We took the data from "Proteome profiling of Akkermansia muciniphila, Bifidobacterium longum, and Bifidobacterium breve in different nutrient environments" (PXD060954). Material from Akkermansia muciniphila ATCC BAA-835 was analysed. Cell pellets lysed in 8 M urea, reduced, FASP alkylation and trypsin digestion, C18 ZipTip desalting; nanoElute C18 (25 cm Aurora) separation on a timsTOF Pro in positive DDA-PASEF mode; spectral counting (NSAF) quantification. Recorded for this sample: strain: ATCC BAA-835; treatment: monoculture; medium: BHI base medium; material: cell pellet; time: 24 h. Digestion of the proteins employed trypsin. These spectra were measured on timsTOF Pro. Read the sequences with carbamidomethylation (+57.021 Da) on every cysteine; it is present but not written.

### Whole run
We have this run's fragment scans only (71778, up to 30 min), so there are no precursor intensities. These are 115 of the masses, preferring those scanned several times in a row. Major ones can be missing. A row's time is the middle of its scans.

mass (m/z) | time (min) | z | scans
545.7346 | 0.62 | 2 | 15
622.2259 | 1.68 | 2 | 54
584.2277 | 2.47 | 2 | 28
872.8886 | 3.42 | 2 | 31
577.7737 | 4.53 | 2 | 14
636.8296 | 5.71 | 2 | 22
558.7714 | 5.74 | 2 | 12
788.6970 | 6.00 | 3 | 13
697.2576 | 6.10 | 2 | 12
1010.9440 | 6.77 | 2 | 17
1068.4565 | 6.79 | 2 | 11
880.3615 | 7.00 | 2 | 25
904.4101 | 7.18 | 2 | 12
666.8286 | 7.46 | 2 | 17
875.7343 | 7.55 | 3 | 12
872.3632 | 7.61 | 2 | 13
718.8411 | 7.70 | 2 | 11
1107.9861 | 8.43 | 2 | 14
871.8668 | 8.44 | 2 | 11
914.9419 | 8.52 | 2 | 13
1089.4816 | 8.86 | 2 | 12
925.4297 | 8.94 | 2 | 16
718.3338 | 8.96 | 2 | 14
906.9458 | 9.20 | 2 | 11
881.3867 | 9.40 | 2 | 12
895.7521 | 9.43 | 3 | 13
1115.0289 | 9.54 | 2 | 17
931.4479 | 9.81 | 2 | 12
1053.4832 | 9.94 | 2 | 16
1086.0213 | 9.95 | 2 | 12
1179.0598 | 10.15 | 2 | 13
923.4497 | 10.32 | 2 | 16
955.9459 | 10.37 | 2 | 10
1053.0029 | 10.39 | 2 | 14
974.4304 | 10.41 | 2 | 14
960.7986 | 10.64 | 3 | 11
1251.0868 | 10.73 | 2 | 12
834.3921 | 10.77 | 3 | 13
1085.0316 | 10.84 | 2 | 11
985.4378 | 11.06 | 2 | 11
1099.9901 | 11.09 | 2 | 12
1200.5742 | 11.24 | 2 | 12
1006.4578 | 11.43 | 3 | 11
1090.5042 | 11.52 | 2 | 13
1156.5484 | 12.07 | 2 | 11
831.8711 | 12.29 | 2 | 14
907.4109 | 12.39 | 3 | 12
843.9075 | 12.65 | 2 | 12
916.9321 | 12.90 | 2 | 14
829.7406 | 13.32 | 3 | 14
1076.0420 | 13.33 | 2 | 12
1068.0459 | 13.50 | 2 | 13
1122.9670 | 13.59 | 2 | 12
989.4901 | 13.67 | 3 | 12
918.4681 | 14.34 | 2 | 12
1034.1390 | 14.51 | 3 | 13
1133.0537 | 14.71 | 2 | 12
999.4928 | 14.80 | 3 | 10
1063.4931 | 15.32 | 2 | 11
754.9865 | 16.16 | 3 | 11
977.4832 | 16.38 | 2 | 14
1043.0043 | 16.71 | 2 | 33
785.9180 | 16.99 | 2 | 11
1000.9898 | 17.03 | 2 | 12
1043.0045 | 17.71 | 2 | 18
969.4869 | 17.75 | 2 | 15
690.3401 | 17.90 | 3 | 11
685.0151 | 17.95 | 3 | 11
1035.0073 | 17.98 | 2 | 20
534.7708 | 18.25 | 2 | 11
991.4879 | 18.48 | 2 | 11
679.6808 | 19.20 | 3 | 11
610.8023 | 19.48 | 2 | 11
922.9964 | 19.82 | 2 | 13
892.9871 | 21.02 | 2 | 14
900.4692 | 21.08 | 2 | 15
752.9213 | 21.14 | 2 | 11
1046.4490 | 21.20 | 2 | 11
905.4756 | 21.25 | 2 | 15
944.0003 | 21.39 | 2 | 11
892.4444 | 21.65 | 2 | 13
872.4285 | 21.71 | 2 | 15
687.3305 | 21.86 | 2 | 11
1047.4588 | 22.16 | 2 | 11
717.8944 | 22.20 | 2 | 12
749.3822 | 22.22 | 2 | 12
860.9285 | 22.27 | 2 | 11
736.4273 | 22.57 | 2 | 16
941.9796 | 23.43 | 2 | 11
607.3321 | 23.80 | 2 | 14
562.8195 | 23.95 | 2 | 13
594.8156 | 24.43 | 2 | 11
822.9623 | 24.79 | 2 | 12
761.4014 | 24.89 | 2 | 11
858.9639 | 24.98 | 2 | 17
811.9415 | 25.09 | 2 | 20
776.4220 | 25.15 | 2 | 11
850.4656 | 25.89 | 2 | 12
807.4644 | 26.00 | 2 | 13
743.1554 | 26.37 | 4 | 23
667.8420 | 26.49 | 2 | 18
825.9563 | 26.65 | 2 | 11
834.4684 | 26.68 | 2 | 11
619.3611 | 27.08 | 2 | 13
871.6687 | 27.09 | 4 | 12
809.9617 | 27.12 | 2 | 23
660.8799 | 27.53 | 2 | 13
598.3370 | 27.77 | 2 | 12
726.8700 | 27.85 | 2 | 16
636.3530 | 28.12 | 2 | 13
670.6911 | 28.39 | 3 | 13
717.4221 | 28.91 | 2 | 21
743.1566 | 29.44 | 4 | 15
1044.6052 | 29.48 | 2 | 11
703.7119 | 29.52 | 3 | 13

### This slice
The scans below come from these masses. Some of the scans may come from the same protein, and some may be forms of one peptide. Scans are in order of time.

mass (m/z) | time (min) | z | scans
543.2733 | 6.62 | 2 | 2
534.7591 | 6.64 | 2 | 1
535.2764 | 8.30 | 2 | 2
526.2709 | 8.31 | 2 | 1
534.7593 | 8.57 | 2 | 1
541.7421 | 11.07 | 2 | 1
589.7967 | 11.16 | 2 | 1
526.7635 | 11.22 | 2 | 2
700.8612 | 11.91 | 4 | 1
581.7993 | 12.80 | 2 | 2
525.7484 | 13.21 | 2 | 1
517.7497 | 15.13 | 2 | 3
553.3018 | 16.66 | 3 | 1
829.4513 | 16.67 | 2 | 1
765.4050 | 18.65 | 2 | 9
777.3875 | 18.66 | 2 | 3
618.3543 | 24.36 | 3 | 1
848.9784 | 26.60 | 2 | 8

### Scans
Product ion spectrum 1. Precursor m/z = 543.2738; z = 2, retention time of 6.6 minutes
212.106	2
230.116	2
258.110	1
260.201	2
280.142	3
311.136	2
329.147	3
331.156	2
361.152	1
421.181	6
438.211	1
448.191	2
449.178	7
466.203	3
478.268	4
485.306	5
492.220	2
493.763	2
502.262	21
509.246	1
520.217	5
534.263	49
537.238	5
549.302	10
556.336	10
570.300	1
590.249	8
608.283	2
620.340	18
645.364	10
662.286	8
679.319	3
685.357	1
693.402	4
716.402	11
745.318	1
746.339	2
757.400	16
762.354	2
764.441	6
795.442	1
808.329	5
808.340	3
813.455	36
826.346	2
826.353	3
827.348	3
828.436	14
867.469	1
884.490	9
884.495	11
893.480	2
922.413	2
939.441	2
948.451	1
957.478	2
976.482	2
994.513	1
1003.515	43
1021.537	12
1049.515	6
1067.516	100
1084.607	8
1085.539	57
ID: QEAHAAAM[+15.9949]IK
Match probability: 0.99
Protein: EF-hand domain-containing protein (CXT95_04280, A0AAX0WLT7)
Explained peaks: prec = 1085.539 | prec-H2O 2+ = 534.263 | y6 = 620.340 | y7 = 757.400 | y8 = 828.436 | y5 = 549.302 | b7-NH3 = 662.286 | b4-NH3 = 449.178 | y8-CH4SO = 764.441 | b5-NH3 = 520.217 | b5 = 537.238 | y5-CH4SO = 485.306 | y7-CH4SO = 693.402 | y4 = 478.268 | internal-AHA = 280.142 | b7 = 679.319 | b3 = 329.147 | b4 = 466.203 | b8-H2O = 808.340 | b8 = 826.353 | b3-H2O = 311.136 | b9 = 939.441 | y9 = 957.478 | b9-NH3 = 922.413 | b4-H2O = 448.191 | y9-CH4SO = 893.480 | b7-H2O 2+ = 331.156 | y2 = 260.201 | b8-CH4SO = 762.354 | b6 = 608.283 | a2 = 230.116 | a5 = 509.246 | b2 = 258.110 | internal-AAAM[+15.9949] = 361.152 | a4 = 438.211
Probably co-isolated: TVAPASASRPK, 2+, precursor 542.81. Ions: y6 = 645.364 | y7 = 716.402 | y8 = 813.455 | y9 = 884.490

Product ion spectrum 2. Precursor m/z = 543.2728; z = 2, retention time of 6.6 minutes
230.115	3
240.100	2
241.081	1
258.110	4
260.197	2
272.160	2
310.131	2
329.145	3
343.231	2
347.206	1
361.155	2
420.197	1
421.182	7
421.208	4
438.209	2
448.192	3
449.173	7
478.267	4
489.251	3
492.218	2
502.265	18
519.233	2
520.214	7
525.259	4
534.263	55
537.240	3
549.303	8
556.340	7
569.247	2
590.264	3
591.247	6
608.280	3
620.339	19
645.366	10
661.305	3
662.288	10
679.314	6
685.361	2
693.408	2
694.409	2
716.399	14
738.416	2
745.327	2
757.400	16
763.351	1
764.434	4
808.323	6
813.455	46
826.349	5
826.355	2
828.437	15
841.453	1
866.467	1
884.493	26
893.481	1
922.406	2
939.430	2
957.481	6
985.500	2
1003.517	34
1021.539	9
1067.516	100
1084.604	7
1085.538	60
Same precursor as scan 1 and at about the same time. Shared peaks include that scan's b9, y2, y4, y5, y6, y7, y8 and y9.
ID: QEAHAAAM[+15.9949]IK
Match probability: 0.99
Protein: EF-hand domain-containing protein (CXT95_04280, A0AAX0WLT7)
Explained peaks: prec = 1085.538 | prec-H2O 2+ = 534.263 | y6 = 620.339 | y7 = 757.400 | y8 = 828.437 | b7-NH3 = 662.288 | y5 = 549.303 | y6-CH4SO = 556.340 | b5-NH3 = 520.214 | b4-NH3 = 449.173 | b7 = 679.314 | y9 = 957.481 | b6-NH3 = 591.247 | b8 = 826.349 | y8-CH4SO = 764.434 | b2 = 258.110 | y4 = 478.267 | b7-H2O = 661.305 | b4-H2O = 448.192 | b6-H2O = 590.264 | b6 = 608.280 | a2 = 230.115 | b3 = 329.145 | b5 = 537.240 | y2 = 260.197 | b9-NH3 = 922.406 | b5-H2O = 519.233 | b9 = 939.430 | internal-AAAM[+15.9949] = 361.155 | b2-H2O = 240.100 | y3-CH4SO = 343.231 | y9-CH4SO = 893.481 | b2-NH3 = 241.081
Probably co-isolated: TVAPASASRPK, 2+, precursor 542.81. Ions: b3 = 272.160 | y6 = 645.366 | y7 = 716.399 | y8 = 813.455 | b9 = 841.453 | y9 = 884.493

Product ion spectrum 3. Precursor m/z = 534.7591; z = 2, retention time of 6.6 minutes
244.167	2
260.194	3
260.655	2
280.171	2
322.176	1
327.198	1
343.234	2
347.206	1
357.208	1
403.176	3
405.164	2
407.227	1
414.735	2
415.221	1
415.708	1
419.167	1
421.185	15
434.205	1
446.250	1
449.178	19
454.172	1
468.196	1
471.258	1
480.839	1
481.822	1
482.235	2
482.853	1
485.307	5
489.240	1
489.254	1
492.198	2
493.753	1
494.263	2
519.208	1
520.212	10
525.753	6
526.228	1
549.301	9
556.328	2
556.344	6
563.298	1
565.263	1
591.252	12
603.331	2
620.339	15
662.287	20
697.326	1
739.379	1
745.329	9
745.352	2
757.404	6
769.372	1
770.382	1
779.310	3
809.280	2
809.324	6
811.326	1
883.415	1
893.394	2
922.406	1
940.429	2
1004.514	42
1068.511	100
Against scan 2, the neutral mass is about 17.03 Da lighter. Shared peaks include scan 2's y2, y5, y6 and y7. Moved by the same mass: that scan's b5 to 520.212, b6 to 591.252, b7 to 662.287, b8 to 809.324, b9 to 922.406.
ID: [-17.0265]-QEAHAAAM[+15.9949]IK
Match probability: 0.99
Protein: EF-hand domain-containing protein (CXT95_04280, A0AAX0WLT7)
Explained peaks: prec = 1068.511 | b7 = 662.287 | b4 = 449.178 | y6 = 620.339 | b6 = 591.252 | b5 = 520.212 | b8-CH4SO = 745.329 | y5 = 549.301 | y6-CH4SO = 556.344 | b8 = 809.324 | prec-H2O 2+ = 525.753 | y7 = 757.404 | y5-CH4SO = 485.307 | y2 = 260.194 | y3-CH4SO = 343.234 | b8 2+ = 405.164 | b9 = 922.406 | y3 = 407.227

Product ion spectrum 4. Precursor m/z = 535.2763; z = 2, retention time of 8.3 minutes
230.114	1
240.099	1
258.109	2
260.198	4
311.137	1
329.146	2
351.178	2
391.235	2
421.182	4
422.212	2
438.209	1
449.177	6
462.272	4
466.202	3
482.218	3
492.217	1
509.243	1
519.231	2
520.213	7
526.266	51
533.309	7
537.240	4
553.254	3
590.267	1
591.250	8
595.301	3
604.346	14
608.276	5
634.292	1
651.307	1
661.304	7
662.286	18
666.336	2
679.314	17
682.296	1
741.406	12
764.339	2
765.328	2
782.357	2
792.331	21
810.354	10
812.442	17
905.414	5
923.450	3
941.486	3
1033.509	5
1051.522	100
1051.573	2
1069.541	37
Relative to scan 2, this peptide measures about 15.99 Da lighter. The peaks in common include scan 2's b2, b3, b5, b6, b7 and y2. Shifted by that mass: that scan's b8 to 810.354, y4 to 462.272, y5 to 533.309, y6 to 604.346, y7 to 741.406.
ID: QEAHAAAMIK
Match probability: 0.99
Protein: EF-hand domain-containing protein (CXT95_04280, A0AAX0WLT7)
Explained peaks: prec-H2O 2+ = 526.266 | prec = 1069.541 | b7-NH3 = 662.286 | b7 = 679.314 | y8 = 812.442 | y6 = 604.346 | y7 = 741.406 | b8 = 810.354 | b6-NH3 = 591.250 | b7-H2O = 661.304 | b5-NH3 = 520.213 | y5 = 533.309 | b4-NH3 = 449.177 | b6 = 608.276 | b5 = 537.240 | y4 = 462.272 | y2 = 260.198 | y9 = 941.486 | b4 = 466.202 | b2 = 258.109 | internal-AHAA = 351.178 | y3 = 391.235 | b3 = 329.146 | b5-H2O = 519.231 | a8 = 782.357 | b6-H2O = 590.267 | a4 = 438.209 | a2 = 230.114 | b2-H2O = 240.099 | a5 = 509.243 | b3-H2O = 311.137

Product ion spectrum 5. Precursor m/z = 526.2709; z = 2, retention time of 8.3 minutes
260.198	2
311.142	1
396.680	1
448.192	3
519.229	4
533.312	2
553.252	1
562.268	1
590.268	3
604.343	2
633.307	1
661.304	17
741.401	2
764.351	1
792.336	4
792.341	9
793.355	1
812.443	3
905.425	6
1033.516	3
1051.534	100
Against scan 4, the neutral mass is about 18.01 Da lighter. Shared peaks include that scan's y2, y5, y6, y7 and y8. Shifted by that mass: scan 4's b4 to 448.192, b5 to 519.229, b6 to 590.268, b7 to 661.304, b8 to 792.341.
ID: QE[-18.0106]AHAAAMIK
Match probability: 0.90
Protein: EF-hand domain-containing protein (CXT95_04280, A0AAX0WLT7)
Explained peaks: prec = 1051.534 | b7 = 661.304 | b8 = 792.341 | b9 = 905.425 | b5 = 519.229 | b6 = 590.268 | b4 = 448.192 | y8 = 812.443 | y7 = 741.401 | y6 = 604.343 | y5 = 533.312 | y2 = 260.198 | a6 = 562.268 | b8 2+ = 396.680 | a7 = 633.307 | a8 = 764.351

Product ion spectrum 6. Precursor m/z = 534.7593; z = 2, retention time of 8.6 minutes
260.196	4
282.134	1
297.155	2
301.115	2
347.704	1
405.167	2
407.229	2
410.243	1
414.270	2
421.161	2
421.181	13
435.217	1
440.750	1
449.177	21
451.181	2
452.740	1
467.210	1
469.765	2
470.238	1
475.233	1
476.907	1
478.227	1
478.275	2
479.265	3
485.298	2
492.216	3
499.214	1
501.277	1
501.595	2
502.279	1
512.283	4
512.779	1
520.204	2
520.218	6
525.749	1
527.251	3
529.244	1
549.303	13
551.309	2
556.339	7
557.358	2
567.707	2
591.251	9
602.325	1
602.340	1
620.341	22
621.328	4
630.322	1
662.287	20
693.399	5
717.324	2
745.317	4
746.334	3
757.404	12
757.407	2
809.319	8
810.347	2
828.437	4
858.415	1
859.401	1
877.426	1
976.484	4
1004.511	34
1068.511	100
Same precursor as scan 3, but 2 min later. The peaks in common include that scan's b7, b8, b8 2+, y2, y3, y5, y6 and y7.
ID: [-17.0265]-QEAHAAAM[+15.9949]IK
Match probability: 0.99
Protein: EF-hand domain-containing protein (CXT95_04280, A0AAX0WLT7)
Explained peaks: prec = 1068.511 | y6 = 620.341 | b4 = 449.177 | b7 = 662.287 | a4 = 421.181 | y5 = 549.303 | y7 = 757.404 | b6 = 591.251 | b8 = 809.319 | b5 = 520.218 | y7-CH4SO = 693.399 | y8 = 828.437 | y2 = 260.196 | a5 = 492.216 | y3 = 407.229 | y4-CH4SO = 414.270 | y4 = 478.275 | b8 2+ = 405.167 | y9-H2O 2+ = 470.238 | prec-H2O 2+ = 525.749

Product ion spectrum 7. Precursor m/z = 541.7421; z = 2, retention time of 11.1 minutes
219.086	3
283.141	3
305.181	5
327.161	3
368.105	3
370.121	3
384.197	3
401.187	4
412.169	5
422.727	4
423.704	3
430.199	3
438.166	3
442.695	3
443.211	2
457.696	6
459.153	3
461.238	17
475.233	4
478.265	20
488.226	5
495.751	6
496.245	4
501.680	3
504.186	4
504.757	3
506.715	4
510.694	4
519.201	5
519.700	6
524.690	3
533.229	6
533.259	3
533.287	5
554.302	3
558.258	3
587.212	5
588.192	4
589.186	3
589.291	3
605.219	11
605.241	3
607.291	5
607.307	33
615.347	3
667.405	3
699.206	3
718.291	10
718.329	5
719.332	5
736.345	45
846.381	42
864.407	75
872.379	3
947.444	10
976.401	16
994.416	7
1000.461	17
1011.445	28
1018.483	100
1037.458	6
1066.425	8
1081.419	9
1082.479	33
ID: AM[+15.9949]QEEW[+31.9898]LK
Match probability: 0.85
Protein: EF-hand domain-containing protein (CXT95_04280, A0AAX0WLT7)
Explained peaks: y6 = 864.407 | y5 = 736.345 | prec = 1082.479 | y4 = 607.307 | y7 = 1011.445 | y3 = 478.265 | y3-NH3 = 461.238 | b5 = 605.219 | y7-CH4SO = 947.444 | y7-NH3 = 994.416 | prec-NH3 2+ = 533.229 | b5-H2O = 587.212 | b5-NH3 = 588.192 | b4-NH3 = 459.153 | b3-CH4SO = 283.141 | b7-CH4SO = 872.379 | y4-H2O = 589.291 | y6-H2O 2+ = 423.704

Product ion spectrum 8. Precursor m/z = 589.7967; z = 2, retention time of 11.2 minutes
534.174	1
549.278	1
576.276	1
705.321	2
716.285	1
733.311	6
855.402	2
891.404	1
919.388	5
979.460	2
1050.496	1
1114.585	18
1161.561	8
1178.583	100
ID: KAM[+15.9949]QEEWLK
Match probability: 0.90
Protein: EF-hand domain-containing protein (CXT95_04280, A0AAX0WLT7)
Explained peaks: prec = 1178.583 | b6 = 733.311 | b7 = 919.388 | a6 = 705.321 | b7-CH4SO = 855.402 | y7 = 979.460 | y8 = 1050.496 | a7 = 891.404 | b6-NH3 = 716.285

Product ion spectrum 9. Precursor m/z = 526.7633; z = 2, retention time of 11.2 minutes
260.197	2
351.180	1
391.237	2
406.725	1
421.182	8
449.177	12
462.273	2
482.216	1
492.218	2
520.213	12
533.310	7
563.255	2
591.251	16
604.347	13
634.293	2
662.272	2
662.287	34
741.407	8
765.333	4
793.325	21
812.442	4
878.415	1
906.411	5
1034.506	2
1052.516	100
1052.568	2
Compared with scan 3, the neutral mass is about 15.99 Da lighter. Shared peaks include that scan's b4, b5, b6, b7 and y2. Moved by the same mass: scan 3's b8 to 793.325, b9 to 906.411, y3 to 391.237, y5 to 533.310, y6 to 604.347.
ID: [-17.0265]-QEAHAAAMIK
Match probability: 0.99
Protein: EF-hand domain-containing protein (CXT95_04280, A0AAX0WLT7)
Explained peaks: prec = 1052.516 | b7 = 662.287 | b8 = 793.325 | b6 = 591.251 | y6 = 604.347 | b4 = 449.177 | b5 = 520.213 | a4 = 421.182 | y7 = 741.407 | y5 = 533.310 | b9 = 906.411 | a8 = 765.333 | y8 = 812.442 | y3 = 391.237 | y4 = 462.273 | a7 = 634.293 | a5 = 492.218 | a6 = 563.255 | y2 = 260.197 | y8 2+ = 406.725 | a9 = 878.415

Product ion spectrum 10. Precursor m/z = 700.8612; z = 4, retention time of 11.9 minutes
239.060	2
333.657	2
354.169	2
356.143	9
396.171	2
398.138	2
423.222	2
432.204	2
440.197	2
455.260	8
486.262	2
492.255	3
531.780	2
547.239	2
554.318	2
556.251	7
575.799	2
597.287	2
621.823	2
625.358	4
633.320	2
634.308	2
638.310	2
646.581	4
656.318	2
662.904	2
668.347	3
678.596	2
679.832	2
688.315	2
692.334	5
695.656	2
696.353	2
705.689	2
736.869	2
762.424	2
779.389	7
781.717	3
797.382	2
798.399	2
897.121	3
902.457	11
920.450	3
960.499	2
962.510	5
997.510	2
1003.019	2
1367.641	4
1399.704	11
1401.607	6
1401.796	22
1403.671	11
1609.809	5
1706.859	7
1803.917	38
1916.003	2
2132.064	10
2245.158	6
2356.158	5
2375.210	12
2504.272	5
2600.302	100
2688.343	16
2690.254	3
ID: LSPEELQSIPPHHGQPGPHHAVPGGPK
Match probability: 0.90
Protein: EF-hand domain-containing protein (CXT95_04280, A0AAX0WLT7)
Explained peaks: y25 = 2600.302 | y18 = 1803.917 | y18 2+ = 902.457 | y21 = 2132.064 | internal-PEE = 356.143 | y5 = 455.260 | b5 = 556.251 | b7-H2O = 779.389 | y17 = 1706.859 | y22 = 2245.158 | y16 = 1609.809 | y7 = 625.358 | y14 2+ = 668.347 | internal-PEELQ = 597.287 | y8 = 762.424 | b9 = 997.510 | y12 2+ = 575.799 | prec-H2O 4+ = 696.353 | y15 2+ = 736.869

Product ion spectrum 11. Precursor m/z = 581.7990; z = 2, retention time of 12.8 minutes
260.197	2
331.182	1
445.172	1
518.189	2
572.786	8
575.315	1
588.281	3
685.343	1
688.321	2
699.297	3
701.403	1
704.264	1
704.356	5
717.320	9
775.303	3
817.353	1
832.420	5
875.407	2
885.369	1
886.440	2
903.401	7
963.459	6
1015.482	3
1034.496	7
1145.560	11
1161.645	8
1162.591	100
Relative to scan 8, the neutral mass is about 16.00 Da lighter. Moved by the same mass: scan 8's b6 to 717.320, b7 to 903.401, y7 to 963.459, y8 to 1034.496.
ID: KAMQEEWLK
Match probability: 0.99
Protein: EF-hand domain-containing protein (CXT95_04280, A0AAX0WLT7)
Explained peaks: prec = 1162.591 | b6 = 717.320 | prec-H2O 2+ = 572.786 | y8 = 1034.496 | b7 = 903.401 | y7 = 963.459 | y6 = 832.420 | y5 = 704.356 | b5 = 588.281 | a7 = 875.407 | y2 = 260.197 | internal-MQEE = 518.189 | y4 = 575.315 | b3 = 331.182 | internal-EEW = 445.172

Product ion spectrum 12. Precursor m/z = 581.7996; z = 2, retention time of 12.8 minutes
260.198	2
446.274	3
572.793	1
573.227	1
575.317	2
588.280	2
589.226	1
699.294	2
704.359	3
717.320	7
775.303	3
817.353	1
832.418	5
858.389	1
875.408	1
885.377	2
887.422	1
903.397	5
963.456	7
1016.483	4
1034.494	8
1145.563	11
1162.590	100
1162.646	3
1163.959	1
Same precursor as scan 11 and at about the same time. The peaks in common include scan 11's b6, b7, y2, y4, y5, y6, y7 and y8.
ID: KAMQEEWLK
Match probability: 0.99
Protein: EF-hand domain-containing protein (CXT95_04280, A0AAX0WLT7)
Explained peaks: prec = 1162.590 | y8 = 1034.494 | y7 = 963.456 | b6 = 717.320 | y6 = 832.418 | b7 = 903.397 | b8 = 1016.483 | y5 = 704.359 | y3 = 446.274 | y4 = 575.317 | b5 = 588.280 | y2 = 260.198 | internal-QEEW = 573.227 | a7 = 875.408 | prec-H2O 2+ = 572.793

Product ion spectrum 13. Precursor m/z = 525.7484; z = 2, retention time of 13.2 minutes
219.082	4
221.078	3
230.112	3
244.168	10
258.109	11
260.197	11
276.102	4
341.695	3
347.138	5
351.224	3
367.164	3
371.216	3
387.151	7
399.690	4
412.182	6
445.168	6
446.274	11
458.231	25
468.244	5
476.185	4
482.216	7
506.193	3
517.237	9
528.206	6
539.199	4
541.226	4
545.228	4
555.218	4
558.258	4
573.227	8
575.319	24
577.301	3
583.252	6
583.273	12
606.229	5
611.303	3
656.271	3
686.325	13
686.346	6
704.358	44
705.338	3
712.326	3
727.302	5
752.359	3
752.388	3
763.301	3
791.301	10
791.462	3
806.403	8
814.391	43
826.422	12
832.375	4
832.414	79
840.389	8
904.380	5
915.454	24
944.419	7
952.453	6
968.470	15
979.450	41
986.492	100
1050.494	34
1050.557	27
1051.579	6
Compared with scan 7, this peptide measures about 31.99 Da lighter. Shifted by that mass: scan 7's y3 to 446.274, y4 to 575.319, y5 to 704.358, y6 to 832.414, y7 to 979.450.
ID: AM[+15.9949]QEEWLK
Match probability: 0.99
Protein: EF-hand domain-containing protein (CXT95_04280, A0AAX0WLT7)
Explained peaks: y6 = 832.414 | y5 = 704.358 | y7 = 979.450 | prec = 1050.494 | y7-CH4SO = 915.454 | y4 = 575.319 | y3 = 446.274 | y2 = 260.197 | b6 = 791.301 | prec-NH3 2+ = 517.237 | b7-CH4SO = 840.389 | internal-QEEW = 573.227 | internal-QEE = 387.151 | y5-H2O = 686.346 | internal-EEW = 445.168 | b4-CH4SO = 412.182 | b3 = 347.138 | b7 = 904.380 | b6-CH4SO = 727.302 | internal-EEWL = 558.258 | b4 = 476.185 | b2 = 219.082 | b5-CH4SO = 541.226 | a6 = 763.301

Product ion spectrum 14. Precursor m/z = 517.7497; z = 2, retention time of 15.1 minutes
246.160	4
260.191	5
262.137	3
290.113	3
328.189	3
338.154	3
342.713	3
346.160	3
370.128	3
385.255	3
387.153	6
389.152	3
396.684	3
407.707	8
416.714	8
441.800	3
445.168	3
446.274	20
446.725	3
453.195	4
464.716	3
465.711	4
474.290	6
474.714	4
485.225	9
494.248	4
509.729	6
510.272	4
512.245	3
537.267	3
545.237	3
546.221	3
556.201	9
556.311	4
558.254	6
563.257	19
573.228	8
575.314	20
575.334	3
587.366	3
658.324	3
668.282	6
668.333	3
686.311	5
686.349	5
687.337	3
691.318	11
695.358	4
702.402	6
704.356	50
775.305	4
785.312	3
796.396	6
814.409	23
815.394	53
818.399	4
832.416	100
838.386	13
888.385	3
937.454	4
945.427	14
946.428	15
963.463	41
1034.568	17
Against scan 13, the neutral mass is about 16.00 Da lighter. The peaks in common include that scan's y3, y4, y5 and y6. Shifted by that mass: that scan's b6 to 775.305, b7 to 888.385, y7 to 963.463.
ID: AMQEEWLK
Match probability: 0.99
Protein: EF-hand domain-containing protein (CXT95_04280, A0AAX0WLT7)
Explained peaks: y6 = 832.416 | y6-NH3 = 815.394 | y5 = 704.356 | y7 = 963.463 | y6-H2O = 814.409 | y3 = 446.274 | y4 = 575.314 | y7-NH3 = 946.428 | y6-H2O 2+ = 407.707 | y6 2+ = 416.714 | internal-QEEW = 573.228 | internal-EEWL = 558.254 | y5-H2O = 686.349 | b6 = 775.305 | y5-NH3 = 687.337 | b7 = 888.385 | internal-EEW = 445.168

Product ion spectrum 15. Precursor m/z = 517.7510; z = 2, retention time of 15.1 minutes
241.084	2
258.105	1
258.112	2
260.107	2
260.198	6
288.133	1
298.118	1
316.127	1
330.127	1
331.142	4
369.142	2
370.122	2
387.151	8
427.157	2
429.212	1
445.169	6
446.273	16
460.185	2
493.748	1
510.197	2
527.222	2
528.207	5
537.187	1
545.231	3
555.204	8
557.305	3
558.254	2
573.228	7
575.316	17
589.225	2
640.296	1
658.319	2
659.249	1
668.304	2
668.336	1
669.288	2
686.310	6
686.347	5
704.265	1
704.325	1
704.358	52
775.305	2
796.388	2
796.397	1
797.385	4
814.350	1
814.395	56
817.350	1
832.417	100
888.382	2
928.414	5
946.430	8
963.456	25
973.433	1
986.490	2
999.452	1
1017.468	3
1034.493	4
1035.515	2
The same precursor as scan 14 and at about the same time. Recurring here: scan 14's b6, b7, y3, y4, y5, y6 and y7.
ID: AMQEEWLK
Match probability: 0.99
Protein: EF-hand domain-containing protein (CXT95_04280, A0AAX0WLT7)
Explained peaks: y6 = 832.417 | y5 = 704.358 | y7 = 963.456 | y4 = 575.316 | y3 = 446.273 | y7-NH3 = 946.430 | internal-QEE = 387.151 | internal-QEEW = 573.228 | internal-EEW = 445.169 | y2 = 260.198 | y5-H2O = 686.347 | prec = 1034.493 | b3 = 331.142 | y4-H2O = 557.305 | internal-QEE-H2O = 369.142 | b5 = 589.225 | internal-EEWL = 558.254 | internal-EEW-H2O = 427.157 | b6 = 775.305 | internal-MQ = 260.107 | b4 = 460.185 | b7 = 888.382 | internal-EW = 316.127 | internal-EW-H2O = 298.118 | internal-QE = 258.105 | internal-EWL = 429.212 | internal-EW-CO = 288.133

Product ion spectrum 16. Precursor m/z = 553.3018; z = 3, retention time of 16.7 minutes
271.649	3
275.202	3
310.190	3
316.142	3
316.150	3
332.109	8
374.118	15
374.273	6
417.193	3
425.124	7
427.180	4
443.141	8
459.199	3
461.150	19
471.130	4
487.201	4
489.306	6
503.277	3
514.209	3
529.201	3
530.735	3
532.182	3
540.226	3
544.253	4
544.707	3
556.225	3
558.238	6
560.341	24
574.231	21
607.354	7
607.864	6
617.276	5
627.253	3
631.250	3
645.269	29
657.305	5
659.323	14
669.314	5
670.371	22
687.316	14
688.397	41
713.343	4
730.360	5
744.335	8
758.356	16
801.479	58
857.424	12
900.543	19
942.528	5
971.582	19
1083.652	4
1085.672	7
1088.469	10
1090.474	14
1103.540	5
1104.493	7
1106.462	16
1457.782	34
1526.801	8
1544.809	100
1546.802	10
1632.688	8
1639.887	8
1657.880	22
ID: LSDEEIAVLQADVKK
Match probability: 0.99
Protein: EF-hand domain-containing protein (CXT95_04280, A0AAX0WLT7)
Explained peaks: y14 = 1544.809 | y7 = 801.479 | y6 = 688.397 | y13 = 1457.782 | y5 = 560.341 | b5 = 574.231 | y9 = 971.582 | internal-SDEE = 461.150 | y8 = 900.543 | b7 = 758.356 | internal-DEE = 374.118 | b6 = 687.316 | a6 = 659.323 | b8 = 857.424 | internal-SDE = 332.109 | y14-H2O = 1526.801 | y11 2+ = 607.354 | y3 = 374.273 | y4 = 489.306 | b6-H2O = 669.314 | a7 = 730.360 | internal-DEEI = 487.201 | b4-H2O = 427.180 | b3 = 316.150 | b5-H2O = 556.225

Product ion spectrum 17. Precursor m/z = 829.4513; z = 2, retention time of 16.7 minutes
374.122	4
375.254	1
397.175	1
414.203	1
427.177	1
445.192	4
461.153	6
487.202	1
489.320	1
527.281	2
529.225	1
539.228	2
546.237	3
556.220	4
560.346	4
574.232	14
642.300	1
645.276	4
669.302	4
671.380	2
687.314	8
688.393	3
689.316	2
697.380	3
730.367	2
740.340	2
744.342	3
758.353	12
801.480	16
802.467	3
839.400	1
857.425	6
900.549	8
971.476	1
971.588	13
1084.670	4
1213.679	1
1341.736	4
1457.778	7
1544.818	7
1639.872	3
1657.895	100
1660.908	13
Same neutral mass as scan 16, at another charge and at about the same time. Recurring here: scan 16's b8, y5, y6, y7, y8, y9, y13 and y14.
ID: LSDEEIAVLQADVKK
Match probability: 0.99
Protein: EF-hand domain-containing protein (CXT95_04280, A0AAX0WLT7)
Explained peaks: prec = 1657.895 | y7 = 801.480 | b5 = 574.232 | y9 = 971.588 | b7 = 758.353 | y8 = 900.549 | b6 = 687.314 | y13 = 1457.778 | y14 = 1544.818 | b8 = 857.425 | internal-SDEE = 461.153 | y10 = 1084.670 | b5-H2O = 556.220 | y5 = 560.346 | b4 = 445.192 | b6-H2O = 669.302 | y6 = 688.393 | a5 = 546.237 | y6-NH3 = 671.380 | b7-H2O = 740.340 | b4-H2O = 427.177 | internal-DEEI = 487.202 | b8-H2O = 839.400

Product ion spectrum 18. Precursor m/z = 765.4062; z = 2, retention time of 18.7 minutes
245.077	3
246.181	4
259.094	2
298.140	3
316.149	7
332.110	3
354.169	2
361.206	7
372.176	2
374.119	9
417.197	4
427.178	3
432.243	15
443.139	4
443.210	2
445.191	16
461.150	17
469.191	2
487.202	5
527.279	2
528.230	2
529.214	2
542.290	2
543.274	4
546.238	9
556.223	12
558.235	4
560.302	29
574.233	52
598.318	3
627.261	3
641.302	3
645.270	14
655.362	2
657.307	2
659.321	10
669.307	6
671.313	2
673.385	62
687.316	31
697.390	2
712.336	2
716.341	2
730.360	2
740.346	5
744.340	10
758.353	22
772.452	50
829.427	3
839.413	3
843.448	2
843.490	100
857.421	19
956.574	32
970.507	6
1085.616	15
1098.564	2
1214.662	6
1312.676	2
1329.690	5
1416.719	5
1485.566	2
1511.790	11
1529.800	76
Compared with scan 16, the neutral mass is about 128.09 Da lighter. The peaks in common include that scan's b3, b5, b6, b7 and b8. Moved by the same mass: scan 16's y3 to 246.181 (y2 here), y5 to 432.243 (y4 here), y6 to 560.302 (y5 here), y7 to 673.385 (y6 here), y8 to 772.452 (y7 here).
ID: LSDEEIAVLQADVK
Match probability: 0.99
Protein: EF-hand domain-containing protein (CXT95_04280, A0AAX0WLT7)
Explained peaks: y8 = 843.490 | prec = 1529.800 | y6 = 673.385 | b5 = 574.233 | y7 = 772.452 | y9 = 956.574 | b6 = 687.316 | y5 = 560.302 | b7 = 758.353 | b8 = 857.421 | internal-SDEE = 461.150 | b4 = 445.191 | y10 = 1085.616 | y4 = 432.243 | b5-H2O = 556.223 | a6 = 659.321 | a5 = 546.238 | internal-DEE = 374.119 | y3 = 361.206 | b3 = 316.149 | b6-H2O = 669.307 | b9 = 970.507 | y11 = 1214.662 | b7-H2O = 740.346 | internal-DEEI = 487.202 | y12 = 1329.690 | y13 = 1416.719 | a4 = 417.197 | y2 = 246.181 | y5-NH3 = 543.274 | b3-H2O = 298.140 | internal-DE = 245.077 | internal-SDE = 332.110 | b4-H2O = 427.178 | a8 = 829.427 | b8-H2O = 839.413 | b10 = 1098.564 | y5-H2O = 542.290 | internal-EEI = 372.176 | a7 = 730.360 | internal-EEIA = 443.210

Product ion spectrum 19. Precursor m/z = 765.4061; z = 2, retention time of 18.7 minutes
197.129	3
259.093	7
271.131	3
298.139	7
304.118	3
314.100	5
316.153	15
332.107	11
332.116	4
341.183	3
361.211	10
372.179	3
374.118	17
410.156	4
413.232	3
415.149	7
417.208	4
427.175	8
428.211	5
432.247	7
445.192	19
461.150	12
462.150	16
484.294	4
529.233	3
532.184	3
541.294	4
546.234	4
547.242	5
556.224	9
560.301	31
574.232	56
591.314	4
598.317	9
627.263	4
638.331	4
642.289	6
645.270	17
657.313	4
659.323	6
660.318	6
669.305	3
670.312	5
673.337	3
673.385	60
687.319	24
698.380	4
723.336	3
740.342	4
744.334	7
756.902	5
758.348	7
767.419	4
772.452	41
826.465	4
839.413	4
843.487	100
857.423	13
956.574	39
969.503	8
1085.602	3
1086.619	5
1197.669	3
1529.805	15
The same precursor as scan 18 and at about the same time. Shared peaks include that scan's y3, y4, y5, y6, y7, y8, y9 and y10.
ID: LSDEEIAVLQADVK
Match probability: 0.99
Protein: EF-hand domain-containing protein (CXT95_04280, A0AAX0WLT7)
Explained peaks: y8 = 843.487 | y6 = 673.385 | b5 = 574.232 | y7 = 772.452 | y9 = 956.574 | y5 = 560.301 | b6 = 687.319 | b4 = 445.192 | internal-DEE = 374.118 | b3 = 316.153 | prec = 1529.805 | b8 = 857.423 | internal-SDEE = 461.150 | internal-SDE = 332.107 | y3 = 361.211 | b5-H2O = 556.224 | b4-H2O = 427.175 | y4 = 432.247 | b3-H2O = 298.139 | b7 = 758.348 | internal-EE = 259.093 | a6 = 659.323 | internal-LQAD = 428.211 | prec-NH3 2+ = 756.902 | internal-SDE-H2O = 314.100 | b7-H2O = 740.342 | b8-H2O = 839.413 | y8-NH3 = 826.465 | a5 = 546.234 | b6-H2O = 669.305 | y10 = 1085.602

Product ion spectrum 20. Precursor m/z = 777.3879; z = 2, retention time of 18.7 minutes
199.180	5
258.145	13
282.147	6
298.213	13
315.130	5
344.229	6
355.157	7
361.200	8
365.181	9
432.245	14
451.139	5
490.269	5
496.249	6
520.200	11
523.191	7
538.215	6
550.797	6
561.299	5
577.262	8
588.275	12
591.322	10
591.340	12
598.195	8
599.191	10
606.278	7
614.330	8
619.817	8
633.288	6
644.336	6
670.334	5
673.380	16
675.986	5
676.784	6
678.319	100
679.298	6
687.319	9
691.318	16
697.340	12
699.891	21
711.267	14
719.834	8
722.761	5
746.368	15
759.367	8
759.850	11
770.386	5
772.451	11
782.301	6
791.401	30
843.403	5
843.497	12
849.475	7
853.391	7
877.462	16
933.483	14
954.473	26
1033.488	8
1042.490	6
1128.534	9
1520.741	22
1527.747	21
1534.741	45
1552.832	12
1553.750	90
ID: LSDEEIAVLQADVK plus an aluminium ion in place of three protons (+23.958 Da), site not determined
Match probability: 0.40
Protein: EF-hand domain-containing protein (CXT95_04280, A0AAX0WLT7), if the peptide is right
Explained peaks: prec = 1553.750 | y6 = 673.380 | y4 = 432.245 | b6 = 711.267 | y8 = 843.497 | y7 = 772.451 | y11 2+ = 619.817 | b5 = 598.195 | b7 = 782.301

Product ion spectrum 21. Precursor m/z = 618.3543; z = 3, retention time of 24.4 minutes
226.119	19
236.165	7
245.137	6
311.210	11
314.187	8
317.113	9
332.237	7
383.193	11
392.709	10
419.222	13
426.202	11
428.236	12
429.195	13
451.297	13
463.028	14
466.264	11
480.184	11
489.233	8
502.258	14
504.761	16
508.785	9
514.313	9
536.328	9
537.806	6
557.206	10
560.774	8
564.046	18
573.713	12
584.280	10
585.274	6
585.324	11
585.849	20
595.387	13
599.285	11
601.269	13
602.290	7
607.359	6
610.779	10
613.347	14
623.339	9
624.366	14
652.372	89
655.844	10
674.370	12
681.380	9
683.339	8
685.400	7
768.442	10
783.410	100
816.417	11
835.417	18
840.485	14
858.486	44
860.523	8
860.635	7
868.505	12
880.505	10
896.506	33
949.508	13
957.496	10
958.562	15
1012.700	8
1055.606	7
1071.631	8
ID: RIDPGIMIVGEELVLAK
Match probability: 0.90
Protein: EF-hand domain-containing protein (CXT95_04280, A0AAX0WLT7)
Explained peaks: b7 = 783.410 | b6 = 652.372 | y8 = 858.486 | b8 = 896.506 | y8-H2O = 840.485 | internal-GEEL = 429.195 | a8 = 868.505 | internal-IDPG = 383.193 | b12 2+ = 655.844

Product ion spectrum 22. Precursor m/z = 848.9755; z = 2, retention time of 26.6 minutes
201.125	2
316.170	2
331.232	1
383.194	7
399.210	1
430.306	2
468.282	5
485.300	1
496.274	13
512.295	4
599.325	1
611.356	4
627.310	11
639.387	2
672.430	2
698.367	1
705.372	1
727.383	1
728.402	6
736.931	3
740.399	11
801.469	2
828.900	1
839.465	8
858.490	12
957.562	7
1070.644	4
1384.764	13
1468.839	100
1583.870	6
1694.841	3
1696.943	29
Compared with scan 21, the neutral mass is about 156.10 Da lighter. Recurring here: that scan's y8. Shifted by that mass: that scan's b6 to 496.274 (b5 here), b7 to 627.310 (b6 here), b8 to 740.399 (b7 here).
ID: IDPGIMIVGEELVLAK
Match probability: 0.99
Protein: EF-hand domain-containing protein (CXT95_04280, A0AAX0WLT7)
Explained peaks: y14 = 1468.839 | prec = 1696.943 | b5 = 496.274 | y8 = 858.490 | b6 = 627.310 | b7 = 740.399 | b8 = 839.465 | y9 = 957.562 | b4 = 383.194 | y15 = 1583.870 | a5 = 468.282 | internal-PGIMIV = 611.356 | y10 = 1070.644 | y7 = 801.469 | a2 = 201.125 | y4 = 430.306 | y6 = 672.430 | y3 = 331.232

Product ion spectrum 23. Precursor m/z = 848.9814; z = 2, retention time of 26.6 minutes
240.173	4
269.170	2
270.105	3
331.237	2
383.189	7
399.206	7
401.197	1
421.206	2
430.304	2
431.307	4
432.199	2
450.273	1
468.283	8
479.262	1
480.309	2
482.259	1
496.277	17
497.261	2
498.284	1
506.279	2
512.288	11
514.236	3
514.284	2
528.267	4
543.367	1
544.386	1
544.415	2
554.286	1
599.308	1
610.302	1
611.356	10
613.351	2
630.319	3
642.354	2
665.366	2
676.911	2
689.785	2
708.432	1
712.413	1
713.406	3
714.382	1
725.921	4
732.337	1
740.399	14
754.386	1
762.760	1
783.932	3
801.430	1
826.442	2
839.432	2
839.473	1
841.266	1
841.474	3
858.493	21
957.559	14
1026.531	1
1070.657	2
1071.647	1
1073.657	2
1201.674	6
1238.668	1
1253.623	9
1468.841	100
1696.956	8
The same precursor as scan 22 and at about the same time. Shared peaks include that scan's b7, b8, y3, y4, y8, y9, y10 and y14.
ID: IDPGIMIVGEELVLAK
Match probability: 0.99
Protein: EF-hand domain-containing protein (CXT95_04280, A0AAX0WLT7)
Explained peaks: y14 = 1468.841 | y8 = 858.493 | b5 = 496.277 | b7 = 740.399 | y9 = 957.559 | internal-PGIMI = 512.288 | internal-PGIMIV = 611.356 | a5 = 468.283 | prec = 1696.956 | internal-PGIM = 399.206 | b4 = 383.189 | y11 = 1201.674 | y14-H2O 2+ = 725.921 | y15-NH3 2+ = 783.932 | y8-NH3 = 841.474 | y3 = 331.237 | y4 = 430.304 | y10 = 1070.657 | b8 = 839.473

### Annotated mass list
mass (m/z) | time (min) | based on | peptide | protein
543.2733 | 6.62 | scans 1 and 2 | QEAHAAAM[+15.9949]IK | EF-hand domain-containing protein (A0AAX0WLT7)
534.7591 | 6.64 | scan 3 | [-17.0265]-QEAHAAAM[+15.9949]IK | EF-hand domain-containing protein (A0AAX0WLT7)
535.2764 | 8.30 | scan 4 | QEAHAAAMIK | EF-hand domain-containing protein (A0AAX0WLT7)
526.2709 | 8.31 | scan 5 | QE[-18.0106]AHAAAMIK | EF-hand domain-containing protein (A0AAX0WLT7)
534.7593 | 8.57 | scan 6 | [-17.0265]-QEAHAAAM[+15.9949]IK | EF-hand domain-containing protein (A0AAX0WLT7)
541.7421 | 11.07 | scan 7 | AM[+15.9949]QEEW[+31.9898]LK | EF-hand domain-containing protein (A0AAX0WLT7)
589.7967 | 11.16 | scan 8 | KAM[+15.9949]QEEWLK | EF-hand domain-containing protein (A0AAX0WLT7)
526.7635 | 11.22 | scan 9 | [-17.0265]-QEAHAAAMIK | EF-hand domain-containing protein (A0AAX0WLT7)
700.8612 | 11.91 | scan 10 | LSPEELQSIPPHHGQPGPHHAVPGGPK | EF-hand domain-containing protein (A0AAX0WLT7)
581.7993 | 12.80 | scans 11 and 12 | KAMQEEWLK | EF-hand domain-containing protein (A0AAX0WLT7)
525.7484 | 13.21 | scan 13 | AM[+15.9949]QEEWLK | EF-hand domain-containing protein (A0AAX0WLT7)
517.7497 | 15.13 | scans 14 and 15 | AMQEEWLK | EF-hand domain-containing protein (A0AAX0WLT7)
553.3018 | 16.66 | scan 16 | LSDEEIAVLQADVKK | EF-hand domain-containing protein (A0AAX0WLT7)
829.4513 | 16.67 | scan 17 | LSDEEIAVLQADVKK | EF-hand domain-containing protein (A0AAX0WLT7)
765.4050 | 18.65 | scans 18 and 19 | LSDEEIAVLQADVK | EF-hand domain-containing protein (A0AAX0WLT7)
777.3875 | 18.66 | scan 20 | LSDEEIAVLQADVK + an aluminium ion in place of three protons (+23.958 Da) (site open) (only a guess) | EF-hand domain-containing protein (A0AAX0WLT7), if the peptide is right
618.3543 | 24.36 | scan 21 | RIDPGIMIVGEELVLAK | EF-hand domain-containing protein (A0AAX0WLT7)
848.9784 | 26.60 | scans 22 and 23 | IDPGIMIVGEELVLAK | EF-hand domain-containing protein (A0AAX0WLT7)

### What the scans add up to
- Scans 1, 2, 3, 4, 5, 6, 7, 8, 9, 10, 11, 12, 13, 14, 15, 16, 17, 18, 19, 21, 22 and 23: 8 peptides of EF-hand domain-containing protein (CXT95_04280, A0AAX0WLT7). These scans cover residues 60-76, 85-99, 126-134, 199-208 and 218-244 of its 373 residues. Scan 20 may belong here too.